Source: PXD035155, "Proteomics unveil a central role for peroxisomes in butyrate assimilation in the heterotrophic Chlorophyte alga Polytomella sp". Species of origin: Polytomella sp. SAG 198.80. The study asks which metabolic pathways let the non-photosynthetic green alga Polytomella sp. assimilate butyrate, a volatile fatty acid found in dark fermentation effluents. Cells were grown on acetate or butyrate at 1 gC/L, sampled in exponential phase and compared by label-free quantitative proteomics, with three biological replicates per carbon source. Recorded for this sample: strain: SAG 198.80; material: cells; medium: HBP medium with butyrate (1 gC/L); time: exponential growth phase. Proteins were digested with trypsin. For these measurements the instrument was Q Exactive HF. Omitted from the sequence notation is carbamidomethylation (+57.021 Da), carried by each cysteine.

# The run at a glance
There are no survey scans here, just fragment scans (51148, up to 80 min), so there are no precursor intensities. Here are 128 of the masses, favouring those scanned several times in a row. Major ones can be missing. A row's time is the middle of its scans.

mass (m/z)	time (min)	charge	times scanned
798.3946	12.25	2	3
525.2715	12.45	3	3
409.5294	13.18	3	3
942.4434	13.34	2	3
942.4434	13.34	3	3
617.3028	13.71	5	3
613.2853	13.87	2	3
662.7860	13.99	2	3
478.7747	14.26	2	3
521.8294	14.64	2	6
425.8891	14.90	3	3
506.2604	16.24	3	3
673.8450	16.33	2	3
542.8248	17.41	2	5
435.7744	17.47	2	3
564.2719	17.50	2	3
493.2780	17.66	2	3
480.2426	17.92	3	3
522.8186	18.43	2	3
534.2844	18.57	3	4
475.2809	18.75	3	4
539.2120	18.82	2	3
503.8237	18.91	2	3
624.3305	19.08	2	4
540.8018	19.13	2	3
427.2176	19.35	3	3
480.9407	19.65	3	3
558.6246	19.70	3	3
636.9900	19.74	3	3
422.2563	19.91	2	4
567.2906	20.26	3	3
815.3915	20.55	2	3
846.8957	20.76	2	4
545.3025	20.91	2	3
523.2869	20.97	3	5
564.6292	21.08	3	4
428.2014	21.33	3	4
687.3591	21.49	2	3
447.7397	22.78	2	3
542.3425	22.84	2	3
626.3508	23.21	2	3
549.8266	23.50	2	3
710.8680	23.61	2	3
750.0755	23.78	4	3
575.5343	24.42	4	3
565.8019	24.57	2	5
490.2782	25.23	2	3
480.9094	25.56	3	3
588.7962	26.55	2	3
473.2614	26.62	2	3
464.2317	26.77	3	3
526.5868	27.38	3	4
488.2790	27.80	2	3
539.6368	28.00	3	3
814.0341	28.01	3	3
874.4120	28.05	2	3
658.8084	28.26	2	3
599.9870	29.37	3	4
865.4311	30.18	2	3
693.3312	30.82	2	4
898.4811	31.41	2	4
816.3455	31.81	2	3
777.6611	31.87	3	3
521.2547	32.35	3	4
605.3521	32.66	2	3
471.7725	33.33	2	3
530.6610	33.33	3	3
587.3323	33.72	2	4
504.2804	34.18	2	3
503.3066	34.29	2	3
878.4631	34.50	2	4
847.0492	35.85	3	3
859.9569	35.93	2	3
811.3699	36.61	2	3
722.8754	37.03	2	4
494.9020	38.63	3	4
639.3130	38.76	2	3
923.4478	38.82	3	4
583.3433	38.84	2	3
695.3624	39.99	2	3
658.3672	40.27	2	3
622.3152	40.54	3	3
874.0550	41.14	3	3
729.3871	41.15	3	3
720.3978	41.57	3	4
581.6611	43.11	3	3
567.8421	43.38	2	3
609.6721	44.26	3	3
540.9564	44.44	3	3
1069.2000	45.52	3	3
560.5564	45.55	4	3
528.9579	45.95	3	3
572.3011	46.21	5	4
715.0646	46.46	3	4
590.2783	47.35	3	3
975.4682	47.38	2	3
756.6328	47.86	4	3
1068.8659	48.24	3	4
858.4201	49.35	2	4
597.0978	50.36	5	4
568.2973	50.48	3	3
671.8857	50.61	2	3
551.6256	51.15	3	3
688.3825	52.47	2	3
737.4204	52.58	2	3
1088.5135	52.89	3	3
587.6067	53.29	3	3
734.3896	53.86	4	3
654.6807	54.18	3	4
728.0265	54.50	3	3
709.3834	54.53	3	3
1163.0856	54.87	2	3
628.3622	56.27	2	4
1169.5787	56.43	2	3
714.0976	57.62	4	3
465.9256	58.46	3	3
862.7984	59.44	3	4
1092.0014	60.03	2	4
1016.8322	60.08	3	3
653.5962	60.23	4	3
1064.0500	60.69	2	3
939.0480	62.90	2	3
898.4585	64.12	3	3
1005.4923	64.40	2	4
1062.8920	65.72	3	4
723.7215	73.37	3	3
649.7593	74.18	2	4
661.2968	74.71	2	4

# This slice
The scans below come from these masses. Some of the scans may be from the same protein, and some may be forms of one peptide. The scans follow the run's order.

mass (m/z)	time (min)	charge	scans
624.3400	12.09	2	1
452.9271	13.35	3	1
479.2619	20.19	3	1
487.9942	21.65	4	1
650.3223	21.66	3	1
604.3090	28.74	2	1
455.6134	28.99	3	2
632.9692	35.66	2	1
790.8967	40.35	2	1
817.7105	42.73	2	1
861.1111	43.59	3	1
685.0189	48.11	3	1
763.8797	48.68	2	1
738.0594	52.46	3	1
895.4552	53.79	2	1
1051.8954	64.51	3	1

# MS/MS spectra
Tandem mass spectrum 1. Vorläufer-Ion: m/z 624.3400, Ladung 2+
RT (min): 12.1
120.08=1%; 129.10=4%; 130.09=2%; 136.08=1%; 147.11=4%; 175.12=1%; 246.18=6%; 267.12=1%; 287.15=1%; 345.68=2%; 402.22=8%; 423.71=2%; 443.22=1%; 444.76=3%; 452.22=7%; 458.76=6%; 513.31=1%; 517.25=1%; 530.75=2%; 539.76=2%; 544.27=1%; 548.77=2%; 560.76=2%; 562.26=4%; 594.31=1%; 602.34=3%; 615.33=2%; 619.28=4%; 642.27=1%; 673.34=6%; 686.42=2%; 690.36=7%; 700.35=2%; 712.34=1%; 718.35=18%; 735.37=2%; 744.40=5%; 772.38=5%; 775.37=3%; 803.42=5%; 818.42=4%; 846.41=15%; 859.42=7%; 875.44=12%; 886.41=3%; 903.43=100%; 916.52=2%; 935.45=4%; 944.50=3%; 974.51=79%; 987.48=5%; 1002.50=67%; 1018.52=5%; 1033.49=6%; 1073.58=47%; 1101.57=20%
What each peak is: 120.08 imm(F), 129.10 y1-H2O, 130.09 y1-NH3, 147.11 y1, 246.18 y2, 287.15 b2-NH3, 423.71 b7²⁺, 443.22 b8-H2O²⁺, 452.22 b8²⁺, 513.31 y5-NH3, 562.26 b4, 615.33 precursor-H2O²⁺, 619.28 b5, 686.42 y7, 690.36 a6, 718.35 b6, 818.42 a7, 846.41 b7, 875.44 a8, 886.41 b8-NH3, 903.43 b8, 944.50 y9, 974.51 a9, 1002.50 b9, 1073.58 a10, 1101.57 b10
First choice: FREEGVQGVVK [confident, 99%]
Protein: isoleucine--tRNA ligase (PPAR00522_LOCUS6755, A0A7S0YDE2, Polytomella parva)

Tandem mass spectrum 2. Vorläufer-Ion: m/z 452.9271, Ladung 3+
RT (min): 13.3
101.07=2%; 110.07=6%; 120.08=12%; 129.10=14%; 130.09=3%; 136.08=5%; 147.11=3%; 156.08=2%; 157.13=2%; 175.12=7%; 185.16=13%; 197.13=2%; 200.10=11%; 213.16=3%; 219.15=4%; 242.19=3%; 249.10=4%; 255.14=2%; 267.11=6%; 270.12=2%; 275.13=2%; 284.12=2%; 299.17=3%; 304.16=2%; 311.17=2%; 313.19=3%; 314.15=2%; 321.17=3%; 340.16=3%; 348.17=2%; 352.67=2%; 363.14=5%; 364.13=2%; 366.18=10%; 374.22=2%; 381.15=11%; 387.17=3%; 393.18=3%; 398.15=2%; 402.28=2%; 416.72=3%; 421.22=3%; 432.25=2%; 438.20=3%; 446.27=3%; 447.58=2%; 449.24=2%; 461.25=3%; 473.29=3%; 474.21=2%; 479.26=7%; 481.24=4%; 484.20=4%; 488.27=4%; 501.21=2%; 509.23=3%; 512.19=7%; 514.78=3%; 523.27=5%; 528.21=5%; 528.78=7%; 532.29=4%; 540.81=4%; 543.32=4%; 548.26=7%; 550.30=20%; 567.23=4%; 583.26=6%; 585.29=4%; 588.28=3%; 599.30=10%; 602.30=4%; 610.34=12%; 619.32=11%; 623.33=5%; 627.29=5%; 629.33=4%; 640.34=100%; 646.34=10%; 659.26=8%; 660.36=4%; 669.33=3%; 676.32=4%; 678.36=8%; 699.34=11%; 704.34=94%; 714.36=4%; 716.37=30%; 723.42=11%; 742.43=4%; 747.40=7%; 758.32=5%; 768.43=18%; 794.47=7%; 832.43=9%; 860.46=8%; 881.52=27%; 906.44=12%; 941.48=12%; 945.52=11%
What each peak is: 101.07 imm(Q), 175.12 y1, 185.16 a2, 213.16 b2, 352.67 y6²⁺, 416.72 y7²⁺, 421.22 y3, 528.78 y9-NH3²⁺, 640.34 y6-CH4SO, 704.34 y6, 768.43 y7-CH4SO, 832.43 y7, 881.52 y8-CH4SO, 945.52 y8
First choice: LVAQLKPADM[Oxidation]VR [confident, 99%]
Protein: Large ribosomal subunit protein mL45 (PPAR00522_LOCUS14007, A0A7S0YJB0, Polytomella parva)

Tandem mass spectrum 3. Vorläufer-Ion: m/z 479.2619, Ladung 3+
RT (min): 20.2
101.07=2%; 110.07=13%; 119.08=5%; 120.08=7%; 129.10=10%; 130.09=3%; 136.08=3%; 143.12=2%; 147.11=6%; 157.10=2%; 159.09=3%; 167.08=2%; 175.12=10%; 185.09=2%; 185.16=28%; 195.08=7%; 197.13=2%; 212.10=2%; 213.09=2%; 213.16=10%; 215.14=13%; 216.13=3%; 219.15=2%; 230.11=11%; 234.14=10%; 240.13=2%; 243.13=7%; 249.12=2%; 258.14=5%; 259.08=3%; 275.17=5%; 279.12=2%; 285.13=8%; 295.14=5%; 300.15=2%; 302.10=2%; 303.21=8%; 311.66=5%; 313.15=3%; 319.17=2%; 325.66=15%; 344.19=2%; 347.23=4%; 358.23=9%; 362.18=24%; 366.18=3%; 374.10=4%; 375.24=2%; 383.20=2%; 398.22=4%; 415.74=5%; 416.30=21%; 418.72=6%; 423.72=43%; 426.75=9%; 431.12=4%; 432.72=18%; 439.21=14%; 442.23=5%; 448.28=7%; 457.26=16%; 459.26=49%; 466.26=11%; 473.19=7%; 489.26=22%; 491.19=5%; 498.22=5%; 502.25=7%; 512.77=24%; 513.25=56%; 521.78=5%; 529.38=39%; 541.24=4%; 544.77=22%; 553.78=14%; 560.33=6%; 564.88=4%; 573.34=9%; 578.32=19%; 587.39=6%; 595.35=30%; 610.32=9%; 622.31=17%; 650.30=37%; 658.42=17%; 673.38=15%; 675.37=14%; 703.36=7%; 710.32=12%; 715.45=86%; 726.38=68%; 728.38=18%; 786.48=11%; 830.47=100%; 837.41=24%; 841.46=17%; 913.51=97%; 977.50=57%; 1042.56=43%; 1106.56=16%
What each peak is: 101.07 imm(Q), 110.07 imm(H), 120.08 imm(F), 129.10 y1-H2O, 130.09 y1-NH3, 147.11 y1, 258.14 y2-NH3, 275.17 y2, 285.13 b2, 295.14 int(PSQ-H2O), 313.15 int(PSQ), 325.66 b5²⁺, 344.19 y3-H2O, 366.18 int(IDH), 398.22 b3, 423.72 b7-H2O²⁺, 432.72 b7²⁺, 442.23 y4-NH3, 459.26 y4, 489.26 b8²⁺, 513.25 b4, 622.31 a5, 650.30 b5, 673.38 y6, 786.48 y7, 977.50 b8
First choice: HFIDHLTIPSQK [confident, 99%]
Protein: isoleucine--tRNA ligase (PPAR00522_LOCUS6755, A0A7S0YDE2, Polytomella parva)
Apparently also in the isolation window: LVLEM[Oxidation]DGEIIKR [z=3] - 175.12 y1, 213.16 b2, 303.21 y2, 416.30 y3, 529.38 y4, 658.42 y5, 715.45 y6, 830.47 y7

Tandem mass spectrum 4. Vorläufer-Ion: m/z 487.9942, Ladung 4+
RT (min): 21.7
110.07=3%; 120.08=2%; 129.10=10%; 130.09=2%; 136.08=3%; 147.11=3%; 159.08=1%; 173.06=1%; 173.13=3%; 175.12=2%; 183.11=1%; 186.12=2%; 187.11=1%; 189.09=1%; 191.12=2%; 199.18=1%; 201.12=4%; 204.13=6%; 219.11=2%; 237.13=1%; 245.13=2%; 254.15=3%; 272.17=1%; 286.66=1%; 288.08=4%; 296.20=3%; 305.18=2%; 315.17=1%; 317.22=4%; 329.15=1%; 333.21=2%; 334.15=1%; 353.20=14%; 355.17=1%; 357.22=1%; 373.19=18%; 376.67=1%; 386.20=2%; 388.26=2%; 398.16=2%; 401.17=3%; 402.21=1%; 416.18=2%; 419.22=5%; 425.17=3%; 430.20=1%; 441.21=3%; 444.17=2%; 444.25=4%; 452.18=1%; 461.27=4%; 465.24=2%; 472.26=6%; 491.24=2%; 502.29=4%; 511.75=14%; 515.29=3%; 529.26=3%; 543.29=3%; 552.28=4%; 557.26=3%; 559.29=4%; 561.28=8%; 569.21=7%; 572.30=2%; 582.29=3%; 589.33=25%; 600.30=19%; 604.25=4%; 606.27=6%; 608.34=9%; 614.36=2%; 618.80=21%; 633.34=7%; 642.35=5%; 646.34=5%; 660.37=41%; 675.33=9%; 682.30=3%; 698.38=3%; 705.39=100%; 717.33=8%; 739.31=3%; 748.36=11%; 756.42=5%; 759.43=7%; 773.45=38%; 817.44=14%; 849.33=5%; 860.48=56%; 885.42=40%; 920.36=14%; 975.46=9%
What each peak is: 110.07 imm(H), 129.10 y1-H2O, 130.09 y1-NH3, 147.11 y1, 183.11 b2-NH3, 186.12 y2-H2O, 187.11 y2-NH3, 204.13 y2, 288.08 int(DGD), 315.17 b3, 317.22 y3, 388.26 y4, 401.17 int(DGDL), 416.18 int(KDGD), 465.24 int(LDVH), 502.29 y5, 511.75 y9²⁺, 552.28 y10-H2O²⁺, 561.28 y10²⁺, 572.30 a6, 582.29 b6-H2O, 600.30 b6, 618.80 y11²⁺, 633.34 y6, 675.33 y12²⁺, 748.36 y7, 885.42 y8
First choice: AKDGDLLDVHHDMNALGK [confident, 99%]
Protein: Tryptophan synthase beta chain-like PALP domain-containing protein (PPAR00522_LOCUS4657, A0A7S0UPV5, Polytomella parva)
Apparently also in the isolation window: ISLAGLNSAK [z=2] - 201.12 b2, 305.18 y3, 419.22 y4, 589.33 y6, 660.37 y7, 773.45 y8, 860.48 y9

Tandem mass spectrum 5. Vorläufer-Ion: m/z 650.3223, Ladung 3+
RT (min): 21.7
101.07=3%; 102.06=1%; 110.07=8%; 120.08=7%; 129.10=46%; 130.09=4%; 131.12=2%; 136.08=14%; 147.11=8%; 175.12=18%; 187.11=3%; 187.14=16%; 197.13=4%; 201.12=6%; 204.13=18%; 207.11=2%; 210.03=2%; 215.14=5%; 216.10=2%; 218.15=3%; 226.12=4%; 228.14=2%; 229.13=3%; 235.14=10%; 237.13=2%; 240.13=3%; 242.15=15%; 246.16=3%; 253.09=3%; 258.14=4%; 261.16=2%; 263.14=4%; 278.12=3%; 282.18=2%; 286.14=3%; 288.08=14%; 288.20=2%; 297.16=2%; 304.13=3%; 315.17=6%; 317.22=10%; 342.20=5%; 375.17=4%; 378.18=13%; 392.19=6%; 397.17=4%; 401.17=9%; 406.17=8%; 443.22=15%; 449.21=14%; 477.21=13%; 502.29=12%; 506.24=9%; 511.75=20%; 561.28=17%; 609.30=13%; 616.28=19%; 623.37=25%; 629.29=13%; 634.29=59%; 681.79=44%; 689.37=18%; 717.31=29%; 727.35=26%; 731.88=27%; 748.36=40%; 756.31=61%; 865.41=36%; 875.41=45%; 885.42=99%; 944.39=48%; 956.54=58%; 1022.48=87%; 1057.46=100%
The same neutral mass as scan 4, in a different charge state and at about the same time. The peaks in common include that scan's b3, y1, y2, y3, y7, y8, y9²⁺ and y10²⁺.
What each peak is: 110.07 imm(H), 129.10 y1-H2O, 130.09 y1-NH3, 147.11 y1, 187.11 y2-NH3, 204.13 y2, 242.15 int(ALG), 288.08 int(DGD), 297.16 b3-H2O, 315.17 b3, 317.22 y3, 342.20 int(DLL), 401.17 int(DGDL), 443.22 y8²⁺, 511.75 y9²⁺, 561.28 y10²⁺, 731.88 y13²⁺, 748.36 y7, 875.41 y16²⁺, 885.42 y8, 1022.48 y9
First choice: AKDGDLLDVHHDMNALGK [confident, 99%]
Protein: Tryptophan synthase beta chain-like PALP domain-containing protein (PPAR00522_LOCUS4657, A0A7S0UPV5, Polytomella parva)

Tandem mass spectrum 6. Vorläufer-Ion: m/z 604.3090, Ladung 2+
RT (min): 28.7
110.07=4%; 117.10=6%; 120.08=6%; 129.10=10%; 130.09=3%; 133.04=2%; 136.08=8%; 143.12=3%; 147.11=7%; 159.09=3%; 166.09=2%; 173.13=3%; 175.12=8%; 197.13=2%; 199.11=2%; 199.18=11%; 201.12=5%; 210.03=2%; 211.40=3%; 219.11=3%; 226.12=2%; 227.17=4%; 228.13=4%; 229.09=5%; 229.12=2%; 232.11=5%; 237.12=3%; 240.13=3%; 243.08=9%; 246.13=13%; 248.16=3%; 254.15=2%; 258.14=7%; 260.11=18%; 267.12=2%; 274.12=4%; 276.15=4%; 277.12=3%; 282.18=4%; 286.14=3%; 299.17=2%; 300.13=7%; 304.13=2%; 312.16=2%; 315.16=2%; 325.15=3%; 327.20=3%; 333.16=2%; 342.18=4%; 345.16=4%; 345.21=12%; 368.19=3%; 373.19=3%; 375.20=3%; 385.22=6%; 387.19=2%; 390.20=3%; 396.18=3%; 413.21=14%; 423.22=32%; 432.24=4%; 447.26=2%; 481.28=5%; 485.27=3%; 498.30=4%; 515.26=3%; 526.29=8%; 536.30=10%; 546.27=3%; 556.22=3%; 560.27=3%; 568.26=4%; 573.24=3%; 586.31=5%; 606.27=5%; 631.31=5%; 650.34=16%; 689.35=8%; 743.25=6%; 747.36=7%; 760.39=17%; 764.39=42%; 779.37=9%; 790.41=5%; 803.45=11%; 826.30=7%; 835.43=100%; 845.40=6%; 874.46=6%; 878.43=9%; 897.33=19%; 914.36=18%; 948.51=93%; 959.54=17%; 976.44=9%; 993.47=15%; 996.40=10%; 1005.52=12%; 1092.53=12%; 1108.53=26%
What each peak is: 120.08 imm(F), 129.10 y1-H2O, 130.09 y1-NH3, 133.04 imm(C(cam)), 147.11 y1, 228.13 int(NI), 229.09 int(NN), 232.11 a2, 246.13 int(CL-CO), 258.14 y2-H2O, 260.11 b2, 274.12 int(CL), 276.15 y2, 277.12 int(FE), 299.17 int(LAN), 300.13 int(ANN), 342.18 int(NNI), 345.16 int(CLA), 373.19 b3, 375.20 int(NIF), 413.21 int(LANN), 423.22 y3, 536.30 y4, 650.34 y5, 747.36 y6-NH3, 764.39 y6, 835.43 y7, 948.51 y8, 1108.53 y9
First choice: VCLANNIFEK [confident, 99%]
Protein: isoleucine--tRNA ligase (PPAR00522_LOCUS6755, A0A7S0YDE2, Polytomella parva)

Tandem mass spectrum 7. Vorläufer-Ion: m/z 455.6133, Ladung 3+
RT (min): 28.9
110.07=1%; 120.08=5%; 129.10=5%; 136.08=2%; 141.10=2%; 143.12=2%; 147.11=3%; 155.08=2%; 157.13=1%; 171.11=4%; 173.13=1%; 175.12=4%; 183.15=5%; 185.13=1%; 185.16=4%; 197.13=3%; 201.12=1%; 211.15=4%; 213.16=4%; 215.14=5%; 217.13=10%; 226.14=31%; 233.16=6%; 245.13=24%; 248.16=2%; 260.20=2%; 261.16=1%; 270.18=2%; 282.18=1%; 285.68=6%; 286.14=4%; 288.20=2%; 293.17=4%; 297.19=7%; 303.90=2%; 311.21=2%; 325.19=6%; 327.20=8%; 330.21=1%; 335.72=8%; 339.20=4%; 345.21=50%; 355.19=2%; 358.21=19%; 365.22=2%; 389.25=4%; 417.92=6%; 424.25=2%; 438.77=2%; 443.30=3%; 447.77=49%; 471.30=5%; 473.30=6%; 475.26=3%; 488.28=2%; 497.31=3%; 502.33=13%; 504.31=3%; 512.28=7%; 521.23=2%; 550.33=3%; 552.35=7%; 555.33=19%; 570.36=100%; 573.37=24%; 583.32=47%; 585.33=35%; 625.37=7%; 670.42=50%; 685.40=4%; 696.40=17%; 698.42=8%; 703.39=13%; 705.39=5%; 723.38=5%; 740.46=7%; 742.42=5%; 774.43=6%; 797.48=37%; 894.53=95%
What each peak is: 120.08 imm(F), 129.10 y1-H2O, 143.12 int(AV-CO), 147.11 y1, 155.08 int(PG), 171.11 int(AV), 183.15 a2, 197.13 int(VP), 211.15 b2, 217.13 int(PF-CO), 233.16 int(FI-CO), 245.13 int(PF), 248.16 y2, 261.16 int(FI), 285.68 y5²⁺, 325.19 int(PGAV), 327.20 y3-H2O, 330.21 a3, 339.20 int(IPGA), 345.21 y3, 358.21 b3, 417.92 y12³⁺, 424.25 int(PKPT), 438.77 y9-H2O²⁺, 443.30 a4, 447.77 y9²⁺, 471.30 b4, 473.30 y4, 504.31 y10²⁺, 512.28 int(PFIPG), 552.35 y5-H2O, 570.36 y5, 583.32 int(PFIPGA), 625.37 b6, 696.40 b7, 740.46 y7, 797.48 y8, 894.53 y9
First choice: LPFIPGAVPKPTK [confident, 99%]
Protein: isoleucine--tRNA ligase (PPAR00522_LOCUS6755, A0A7S0YDE2, Polytomella parva)

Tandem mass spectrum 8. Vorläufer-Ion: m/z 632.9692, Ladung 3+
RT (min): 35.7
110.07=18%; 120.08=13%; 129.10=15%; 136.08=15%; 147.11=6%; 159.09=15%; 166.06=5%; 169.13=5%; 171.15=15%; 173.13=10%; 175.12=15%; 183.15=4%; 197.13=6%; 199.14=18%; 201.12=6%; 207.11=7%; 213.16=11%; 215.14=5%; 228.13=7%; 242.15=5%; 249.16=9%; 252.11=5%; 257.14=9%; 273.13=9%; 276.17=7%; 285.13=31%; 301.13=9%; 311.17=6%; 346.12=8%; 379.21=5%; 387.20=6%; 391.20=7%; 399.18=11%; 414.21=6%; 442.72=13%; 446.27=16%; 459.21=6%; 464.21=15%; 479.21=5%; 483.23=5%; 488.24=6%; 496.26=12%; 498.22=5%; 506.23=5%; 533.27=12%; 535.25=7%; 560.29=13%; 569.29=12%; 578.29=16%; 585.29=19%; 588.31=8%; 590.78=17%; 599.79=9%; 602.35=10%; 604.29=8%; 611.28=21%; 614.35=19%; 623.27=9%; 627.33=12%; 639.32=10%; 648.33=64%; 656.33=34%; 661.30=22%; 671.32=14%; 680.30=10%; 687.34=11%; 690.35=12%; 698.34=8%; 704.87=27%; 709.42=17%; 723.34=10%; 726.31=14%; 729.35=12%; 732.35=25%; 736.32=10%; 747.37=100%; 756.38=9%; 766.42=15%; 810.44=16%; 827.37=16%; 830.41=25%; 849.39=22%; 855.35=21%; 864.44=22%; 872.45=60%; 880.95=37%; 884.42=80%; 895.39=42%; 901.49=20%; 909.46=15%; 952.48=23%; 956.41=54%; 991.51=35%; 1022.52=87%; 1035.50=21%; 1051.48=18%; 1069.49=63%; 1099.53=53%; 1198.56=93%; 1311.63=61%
What each peak is: 110.07 imm(H), 120.08 imm(F), 159.09 imm(W), 175.12 y1, 257.14 a2, 285.13 b2, 399.18 b3, 414.21 int(NWL), 442.72 y7²⁺, 446.27 y4, 498.22 b8-NH3²⁺, 590.78 y10-H2O²⁺, 599.79 y10²⁺, 614.35 y5-H2O, 656.33 y11²⁺, 698.34 b5, 729.35 y6-H2O, 747.37 y6, 827.37 b6, 884.42 y7, 1198.56 y10, 1311.63 y11
First choice: FHNWLENAHDWAISR selected as M+1 [confident, 99%]
Protein: isoleucine--tRNA ligase (PPAR00522_LOCUS6755, A0A7S0YDE2, Polytomella parva)

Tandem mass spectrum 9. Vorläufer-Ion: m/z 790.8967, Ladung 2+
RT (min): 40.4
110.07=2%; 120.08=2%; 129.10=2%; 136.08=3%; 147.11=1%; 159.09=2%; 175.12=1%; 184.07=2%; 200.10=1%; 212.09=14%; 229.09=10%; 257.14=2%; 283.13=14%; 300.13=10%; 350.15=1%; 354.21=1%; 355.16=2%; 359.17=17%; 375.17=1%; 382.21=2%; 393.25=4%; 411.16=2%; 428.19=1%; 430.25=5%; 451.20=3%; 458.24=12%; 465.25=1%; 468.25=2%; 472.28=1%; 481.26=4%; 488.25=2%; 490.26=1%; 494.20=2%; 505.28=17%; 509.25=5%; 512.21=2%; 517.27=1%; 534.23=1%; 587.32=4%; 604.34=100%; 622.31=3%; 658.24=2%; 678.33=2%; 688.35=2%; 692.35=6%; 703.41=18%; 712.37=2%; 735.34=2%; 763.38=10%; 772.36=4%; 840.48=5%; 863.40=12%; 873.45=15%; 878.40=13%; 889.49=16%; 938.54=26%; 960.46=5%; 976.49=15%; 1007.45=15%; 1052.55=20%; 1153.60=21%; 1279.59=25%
What each peak is: 120.08 imm(F), 129.10 y1-H2O, 136.08 imm(Y), 147.11 y1, 159.09 imm(W), 200.10 int(AQ), 229.09 b2, 300.13 b3, 350.15 int(YW), 359.17 int(PNF), 393.25 y3, 411.16 b4-NH3, 428.19 b4, 451.20 int(TYW), 458.24 int(VPNF), 490.26 y4-NH3, 512.21 b5-NH3, 587.32 y5-NH3, 604.34 y5, 703.41 y6, 889.49 y7, 1052.55 y8, 1153.60 y9
First choice: NNAQTYWVPNFVK [confident, 99%]
Protein: isoleucine--tRNA ligase (PPAR00522_LOCUS6755, A0A7S0YDE2, Polytomella parva)

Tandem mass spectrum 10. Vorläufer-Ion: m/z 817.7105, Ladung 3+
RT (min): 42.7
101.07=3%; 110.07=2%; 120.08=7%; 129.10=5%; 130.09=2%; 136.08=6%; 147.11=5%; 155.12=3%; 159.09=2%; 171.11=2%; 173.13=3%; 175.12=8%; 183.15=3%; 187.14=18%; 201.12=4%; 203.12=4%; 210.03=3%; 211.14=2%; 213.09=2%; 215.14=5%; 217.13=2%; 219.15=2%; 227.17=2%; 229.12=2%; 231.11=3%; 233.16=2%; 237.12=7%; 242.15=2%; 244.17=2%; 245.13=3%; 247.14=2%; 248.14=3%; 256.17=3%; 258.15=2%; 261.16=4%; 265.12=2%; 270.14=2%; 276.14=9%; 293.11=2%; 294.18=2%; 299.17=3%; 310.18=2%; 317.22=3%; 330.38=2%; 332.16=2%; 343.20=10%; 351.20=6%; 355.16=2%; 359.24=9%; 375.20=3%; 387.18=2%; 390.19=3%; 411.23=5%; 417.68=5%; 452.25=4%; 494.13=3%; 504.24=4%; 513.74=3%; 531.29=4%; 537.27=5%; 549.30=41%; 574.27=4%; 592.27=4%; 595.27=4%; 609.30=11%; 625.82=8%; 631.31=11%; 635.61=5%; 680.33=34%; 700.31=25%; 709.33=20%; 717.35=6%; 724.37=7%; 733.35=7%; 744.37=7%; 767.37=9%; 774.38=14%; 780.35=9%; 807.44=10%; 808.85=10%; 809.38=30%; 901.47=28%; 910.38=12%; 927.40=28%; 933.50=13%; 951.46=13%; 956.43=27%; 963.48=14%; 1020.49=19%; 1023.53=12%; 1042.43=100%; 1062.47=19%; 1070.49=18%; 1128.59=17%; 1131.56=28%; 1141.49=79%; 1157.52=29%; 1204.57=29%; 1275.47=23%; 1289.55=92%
What each peak is: 101.07 imm(Q), 120.08 imm(F), 129.10 y1-H2O, 130.09 y1-NH3, 136.08 imm(Y), 147.11 y1, 203.12 a2, 231.11 b2, 310.18 y2, 332.16 y6-NH3²⁺, 592.27 y5-NH3, 609.30 y5, 680.33 y6, 809.38 y7, 956.43 y8, 1070.49 y9, 1157.52 y10
First choice: VMPFSTACSTPLSNFEAGQNYK selected as M+2 [fairly confident, 90%]
Protein: isoleucine--tRNA ligase (PPAR00522_LOCUS6755, A0A7S0YDE2, Polytomella parva)

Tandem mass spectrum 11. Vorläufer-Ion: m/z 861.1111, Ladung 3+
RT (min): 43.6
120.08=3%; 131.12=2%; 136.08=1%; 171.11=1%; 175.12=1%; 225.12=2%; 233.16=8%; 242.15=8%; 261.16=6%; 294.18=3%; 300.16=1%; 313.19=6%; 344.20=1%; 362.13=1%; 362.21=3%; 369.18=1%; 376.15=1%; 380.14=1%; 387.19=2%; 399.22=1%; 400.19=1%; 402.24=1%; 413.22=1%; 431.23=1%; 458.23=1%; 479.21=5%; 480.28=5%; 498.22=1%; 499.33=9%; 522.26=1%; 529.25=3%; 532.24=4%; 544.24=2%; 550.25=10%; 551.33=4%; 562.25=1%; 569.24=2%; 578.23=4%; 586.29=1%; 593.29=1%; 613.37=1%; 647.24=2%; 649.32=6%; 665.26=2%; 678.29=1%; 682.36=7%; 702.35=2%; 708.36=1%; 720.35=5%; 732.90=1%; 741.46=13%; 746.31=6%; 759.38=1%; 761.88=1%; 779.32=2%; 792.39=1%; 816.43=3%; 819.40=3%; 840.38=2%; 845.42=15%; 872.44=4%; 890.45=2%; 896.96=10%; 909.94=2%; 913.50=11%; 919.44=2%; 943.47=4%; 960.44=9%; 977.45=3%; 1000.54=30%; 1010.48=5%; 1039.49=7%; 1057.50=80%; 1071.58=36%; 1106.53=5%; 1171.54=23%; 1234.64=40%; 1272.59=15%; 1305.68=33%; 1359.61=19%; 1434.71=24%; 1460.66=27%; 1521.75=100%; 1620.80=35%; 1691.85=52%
What each peak is: 136.08 imm(Y), 171.11 int(AV), 225.12 b2-NH3, 242.15 b2, 313.19 b3, 362.13 int(DTY-H2O), 380.14 int(DTY), 387.19 int(AVDT), 479.21 int(VDTY), 499.33 y4, 741.46 y6, 890.45 b8, 913.50 y8, 1000.54 y9, 1071.58 y10, 1234.64 y11, 1305.68 y12, 1434.71 y13, 1521.75 y14, 1620.80 y15, 1691.85 y16
First choice: LQAVDTYVAVSEAYASGDLEPVRK [confident, 99%]
Protein: Large ribosomal subunit protein mL45 (PPAR00522_LOCUS14007, A0A7S0YJB0, Polytomella parva)

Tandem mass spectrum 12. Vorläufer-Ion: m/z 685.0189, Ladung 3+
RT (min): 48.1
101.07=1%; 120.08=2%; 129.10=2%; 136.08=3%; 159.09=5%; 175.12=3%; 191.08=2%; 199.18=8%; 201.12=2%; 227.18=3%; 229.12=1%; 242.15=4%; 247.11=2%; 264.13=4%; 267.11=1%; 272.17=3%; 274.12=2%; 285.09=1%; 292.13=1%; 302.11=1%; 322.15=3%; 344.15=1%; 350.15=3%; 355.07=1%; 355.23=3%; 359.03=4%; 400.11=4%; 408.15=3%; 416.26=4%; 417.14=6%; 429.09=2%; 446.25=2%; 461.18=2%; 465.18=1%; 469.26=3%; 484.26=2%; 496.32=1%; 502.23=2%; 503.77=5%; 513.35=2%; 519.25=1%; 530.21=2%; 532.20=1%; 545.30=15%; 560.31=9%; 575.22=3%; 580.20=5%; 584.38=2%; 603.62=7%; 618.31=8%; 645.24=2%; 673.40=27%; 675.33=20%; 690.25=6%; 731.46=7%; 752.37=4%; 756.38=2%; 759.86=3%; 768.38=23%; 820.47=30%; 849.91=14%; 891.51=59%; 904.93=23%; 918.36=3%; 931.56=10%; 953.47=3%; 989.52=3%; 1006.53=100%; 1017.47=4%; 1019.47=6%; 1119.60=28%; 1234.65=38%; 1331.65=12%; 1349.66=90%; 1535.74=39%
What each peak is: 101.07 imm(Q), 120.08 imm(F), 136.08 imm(Y), 159.09 imm(W), 175.12 y1, 199.18 a2, 201.12 int(DI-CO), 227.18 b2, 229.12 int(DI), 242.15 int(LQ), 264.13 int(QY-CO), 274.12 int(WD-CO), 292.13 int(QY), 302.11 int(WD), 322.15 int(YW-CO), 344.15 int(DDI), 350.15 int(YW), 355.23 b3, 416.26 y3, 417.14 int(WDD), 446.25 y7²⁺, 465.18 int(YWD), 503.77 y8²⁺, 545.30 y4, 560.31 y9²⁺, 580.20 int(YWDD), 673.40 y5, 675.33 y11²⁺, 759.86 y12-NH3²⁺, 768.38 y12²⁺, 820.47 y6, 849.91 y13²⁺, 891.51 y7, 904.93 y14-H2O²⁺, 1006.53 y8, 1119.60 y9, 1234.65 y10, 1331.65 y11-H2O, 1349.66 y11, 1535.74 y12
First choice: ILQYWDDIDAFKEQLR [confident, 99%]
Protein: isoleucine--tRNA ligase (PPAR00522_LOCUS6755, A0A7S0YDE2, Polytomella parva)

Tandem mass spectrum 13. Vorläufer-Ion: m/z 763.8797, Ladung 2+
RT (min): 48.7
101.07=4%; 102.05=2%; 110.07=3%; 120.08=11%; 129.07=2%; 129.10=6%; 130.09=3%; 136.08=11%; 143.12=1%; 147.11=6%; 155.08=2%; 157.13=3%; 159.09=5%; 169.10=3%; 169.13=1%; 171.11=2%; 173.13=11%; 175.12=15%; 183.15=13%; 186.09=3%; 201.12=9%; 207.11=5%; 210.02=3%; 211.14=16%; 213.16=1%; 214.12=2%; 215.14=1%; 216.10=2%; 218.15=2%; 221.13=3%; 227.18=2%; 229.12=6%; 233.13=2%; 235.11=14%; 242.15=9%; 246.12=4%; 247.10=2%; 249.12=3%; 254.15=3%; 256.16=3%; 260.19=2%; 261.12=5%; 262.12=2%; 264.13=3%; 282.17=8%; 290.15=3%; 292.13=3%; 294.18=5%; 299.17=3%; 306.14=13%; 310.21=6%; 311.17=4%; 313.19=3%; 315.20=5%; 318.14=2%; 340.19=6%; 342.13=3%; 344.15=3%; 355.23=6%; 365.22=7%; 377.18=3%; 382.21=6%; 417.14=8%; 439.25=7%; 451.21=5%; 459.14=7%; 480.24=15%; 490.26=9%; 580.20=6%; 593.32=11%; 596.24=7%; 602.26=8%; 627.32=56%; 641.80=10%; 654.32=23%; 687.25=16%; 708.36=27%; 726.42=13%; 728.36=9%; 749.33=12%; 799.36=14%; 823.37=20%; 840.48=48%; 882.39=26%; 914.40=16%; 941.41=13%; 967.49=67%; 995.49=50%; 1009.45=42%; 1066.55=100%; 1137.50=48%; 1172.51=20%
Compared with scan 12, the neutral mass is about 526.29 Da lighter. The peaks in common include that scan's b2 and b3. Shifted by that mass: that scan's y5 to 147.11 (y1 here), y6 to 294.18 (y2 here), y7 to 365.22 (y3 here), y8 to 480.24 (y4 here), y9 to 593.32 (y5 here).
What each peak is: 101.07 imm(Q), 120.08 imm(F), 129.10 y1-H2O, 130.09 y1-NH3, 136.08 imm(Y), 147.11 y1, 159.09 imm(W), 227.18 b2, 294.18 y2, 355.23 b3, 365.22 y3, 480.24 y4, 593.32 y5, 641.80 y10-H2O²⁺, 708.36 y6, 823.37 y7, 1009.45 y8, 1172.51 y9
First choice: ILQYWDDIDAFK [confident, 99%]
Protein: isoleucine--tRNA ligase (PPAR00522_LOCUS6755, A0A7S0YDE2, Polytomella parva)

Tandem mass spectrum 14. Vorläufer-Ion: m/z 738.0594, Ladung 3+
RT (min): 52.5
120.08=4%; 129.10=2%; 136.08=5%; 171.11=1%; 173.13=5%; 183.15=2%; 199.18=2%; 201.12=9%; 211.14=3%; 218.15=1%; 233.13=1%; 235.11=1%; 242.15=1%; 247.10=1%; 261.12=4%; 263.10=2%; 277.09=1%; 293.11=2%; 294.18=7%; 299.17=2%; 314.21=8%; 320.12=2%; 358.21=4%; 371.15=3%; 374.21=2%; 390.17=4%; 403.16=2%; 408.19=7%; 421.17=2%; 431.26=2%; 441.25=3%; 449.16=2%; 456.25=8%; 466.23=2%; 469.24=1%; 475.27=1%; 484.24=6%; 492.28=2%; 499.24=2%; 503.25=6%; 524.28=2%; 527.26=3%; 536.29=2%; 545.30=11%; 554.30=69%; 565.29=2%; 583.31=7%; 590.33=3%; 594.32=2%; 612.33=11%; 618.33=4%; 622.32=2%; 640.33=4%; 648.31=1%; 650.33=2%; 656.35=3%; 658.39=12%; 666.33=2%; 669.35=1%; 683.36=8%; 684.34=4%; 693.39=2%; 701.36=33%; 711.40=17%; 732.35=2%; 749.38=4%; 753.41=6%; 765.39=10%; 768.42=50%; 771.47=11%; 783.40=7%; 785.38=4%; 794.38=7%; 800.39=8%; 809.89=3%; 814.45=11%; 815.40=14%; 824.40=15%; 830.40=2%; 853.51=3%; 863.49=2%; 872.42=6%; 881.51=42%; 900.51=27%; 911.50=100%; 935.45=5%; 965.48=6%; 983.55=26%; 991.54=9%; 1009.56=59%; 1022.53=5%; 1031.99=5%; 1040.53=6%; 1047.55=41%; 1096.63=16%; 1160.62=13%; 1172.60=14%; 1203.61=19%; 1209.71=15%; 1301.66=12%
What each peak is: 120.08 imm(F), 129.10 y1-H2O, 136.08 imm(Y), 171.11 int(GL), 183.15 int(PL-CO), 211.14 int(PL), 233.13 int(PY-CO), 242.15 int(LQ), 261.12 int(PY), 293.11 int(YE), 294.18 y2, 299.17 int(GLQ), 358.21 int(PLF), 371.15 int(PGSE), 403.16 int(QYE-H2O), 408.19 int(FPY), 421.17 int(QYE), 456.25 y7²⁺, 484.24 int(PGSEL), 499.24 b5, 536.29 y4-H2O, 554.30 y4, 583.31 int(PGSELV), 594.32 b6-H2O, 612.33 b6, 618.33 int(PLFPY), 666.33 y10²⁺, 684.34 y5-NH3, 693.39 b7-H2O, 701.36 y5, 711.40 b7, 768.42 b8, 814.45 y6, 853.51 a9, 863.49 b9-H2O, 881.51 b9, 911.50 y7, 1009.56 b10, 1022.53 y8-H2O, 1040.53 y8, 1203.61 y9, 1301.66 b12
First choice: KPGSELVGLQYEPLFPYFK [confident, 99%]
Protein: isoleucine--tRNA ligase (PPAR00522_LOCUS6755, A0A7S0YDE2, Polytomella parva)

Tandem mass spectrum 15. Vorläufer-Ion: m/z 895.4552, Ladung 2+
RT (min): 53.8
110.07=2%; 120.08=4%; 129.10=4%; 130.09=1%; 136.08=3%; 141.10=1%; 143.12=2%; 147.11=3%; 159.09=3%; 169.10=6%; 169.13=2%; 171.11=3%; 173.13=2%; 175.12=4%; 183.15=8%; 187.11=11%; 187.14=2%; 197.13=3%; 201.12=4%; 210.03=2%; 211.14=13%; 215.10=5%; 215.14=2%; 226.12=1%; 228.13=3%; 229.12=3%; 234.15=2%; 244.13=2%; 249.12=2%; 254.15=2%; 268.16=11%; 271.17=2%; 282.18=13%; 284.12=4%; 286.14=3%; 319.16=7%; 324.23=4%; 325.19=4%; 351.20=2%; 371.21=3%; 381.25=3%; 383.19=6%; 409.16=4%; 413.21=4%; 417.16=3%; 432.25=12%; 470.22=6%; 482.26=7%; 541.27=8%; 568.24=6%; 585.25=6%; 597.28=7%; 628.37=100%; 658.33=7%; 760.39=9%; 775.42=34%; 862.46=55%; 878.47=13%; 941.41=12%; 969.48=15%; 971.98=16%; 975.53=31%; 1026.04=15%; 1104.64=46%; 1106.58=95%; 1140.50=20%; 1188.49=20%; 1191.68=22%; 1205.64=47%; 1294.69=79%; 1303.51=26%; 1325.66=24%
What each peak is: 120.08 imm(F), 129.10 y1-H2O, 130.09 y1-NH3, 141.10 int(PA-CO), 143.12 int(AV-CO), 147.11 y1, 169.10 int(PA), 169.13 int(PV-CO), 171.11 int(AV), 173.13 int(IS-CO), 187.11 a2, 197.13 int(PV), 201.12 int(IS), 215.10 b2, 244.13 y2-H2O, 268.16 int(PAV), 284.12 b3-H2O, 286.14 int(IGD), 319.16 y3, 383.19 int(DPAV), 417.16 b4, 432.25 y4, 482.26 int(PVIGD), 585.25 b6, 628.37 y6, 775.42 y7, 862.46 y8, 975.53 y9, 1106.58 y10, 1205.64 y11
First choice: DVSDPAVMISFPVIGDK [confident, 99%]
Protein: isoleucine--tRNA ligase (PPAR00522_LOCUS6755, A0A7S0YDE2, Polytomella parva)

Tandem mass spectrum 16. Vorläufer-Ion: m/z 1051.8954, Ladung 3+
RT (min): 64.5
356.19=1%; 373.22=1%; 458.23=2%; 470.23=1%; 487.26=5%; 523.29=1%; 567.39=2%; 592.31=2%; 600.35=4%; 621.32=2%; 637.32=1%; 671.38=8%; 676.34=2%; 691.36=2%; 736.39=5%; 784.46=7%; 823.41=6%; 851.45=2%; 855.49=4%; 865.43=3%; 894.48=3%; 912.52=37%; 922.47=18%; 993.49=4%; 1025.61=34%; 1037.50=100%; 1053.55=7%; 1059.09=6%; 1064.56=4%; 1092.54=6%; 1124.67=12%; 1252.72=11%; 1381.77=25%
What each peak is: 356.19 y3-NH3, 373.22 y3, 458.23 b4, 470.23 y4-NH3, 487.26 y4, 600.35 y5, 637.32 int(PPTLNN), 671.38 y6, 676.34 b6, 784.46 y7, 823.41 b7, 855.49 y8, 894.48 a8, 912.52 y9, 922.47 b8, 1025.61 y10, 1037.50 b9, 1059.09 y20²⁺, 1124.67 y11, 1252.72 y12, 1381.77 y13
First choice: SRVDFAFVDPPTLNNVEQVLGAIAINPTR [confident, 99%]
Protein: Large ribosomal subunit protein mL45 (PPAR00522_LOCUS14007, A0A7S0YJB0, Polytomella parva)

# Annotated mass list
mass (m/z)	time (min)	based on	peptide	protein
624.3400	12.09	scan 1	FREEGVQGVVK	isoleucine--tRNA ligase (A0A7S0YDE2)
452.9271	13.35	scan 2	LVAQLKPADM[Oxidation]VR	Large ribosomal subunit protein mL45 (A0A7S0YJB0)
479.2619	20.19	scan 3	HFIDHLTIPSQK	isoleucine--tRNA ligase (A0A7S0YDE2)
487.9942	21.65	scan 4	AKDGDLLDVHHDMNALGK	Tryptophan synthase beta chain-like PALP domain-containing protein (A0A7S0UPV5)
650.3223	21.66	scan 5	AKDGDLLDVHHDMNALGK	Tryptophan synthase beta chain-like PALP domain-containing protein (A0A7S0UPV5)
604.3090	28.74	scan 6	VCLANNIFEK	isoleucine--tRNA ligase (A0A7S0YDE2)
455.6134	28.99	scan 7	LPFIPGAVPKPTK	isoleucine--tRNA ligase (A0A7S0YDE2)
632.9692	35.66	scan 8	FHNWLENAHDWAISR selected as M+1	isoleucine--tRNA ligase (A0A7S0YDE2)
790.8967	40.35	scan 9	NNAQTYWVPNFVK	isoleucine--tRNA ligase (A0A7S0YDE2)
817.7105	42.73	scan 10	VMPFSTACSTPLSNFEAGQNYK selected as M+2	isoleucine--tRNA ligase (A0A7S0YDE2)
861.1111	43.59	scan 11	LQAVDTYVAVSEAYASGDLEPVRK	Large ribosomal subunit protein mL45 (A0A7S0YJB0)
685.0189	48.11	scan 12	ILQYWDDIDAFKEQLR	isoleucine--tRNA ligase (A0A7S0YDE2)
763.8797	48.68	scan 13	ILQYWDDIDAFK	isoleucine--tRNA ligase (A0A7S0YDE2)
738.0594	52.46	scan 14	KPGSELVGLQYEPLFPYFK	isoleucine--tRNA ligase (A0A7S0YDE2)
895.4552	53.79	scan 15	DVSDPAVMISFPVIGDK	isoleucine--tRNA ligase (A0A7S0YDE2)
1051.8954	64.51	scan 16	SRVDFAFVDPPTLNNVEQVLGAIAINPTR	Large ribosomal subunit protein mL45 (A0A7S0YJB0)

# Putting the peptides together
- Scans 1, 3, 6, 7, 8, 9, 10, 12, 13, 14 and 15: 11 peptides of isoleucine--tRNA ligase (PPAR00522_LOCUS6755, A0A7S0YDE2, Polytomella parva). These scans cover residues 111-126, 271-309, 357-369, 392-410, 446-455, 540-552, 556-570, 612-623 and 751-761 of its 1223 residues.
- Scans 2, 11 and 16: 3 peptides of Large ribosomal subunit protein mL45 (PPAR00522_LOCUS14007, A0A7S0YJB0, Polytomella parva). These scans cover residues 142-165, 191-219 and 285-296 of its 308 residues.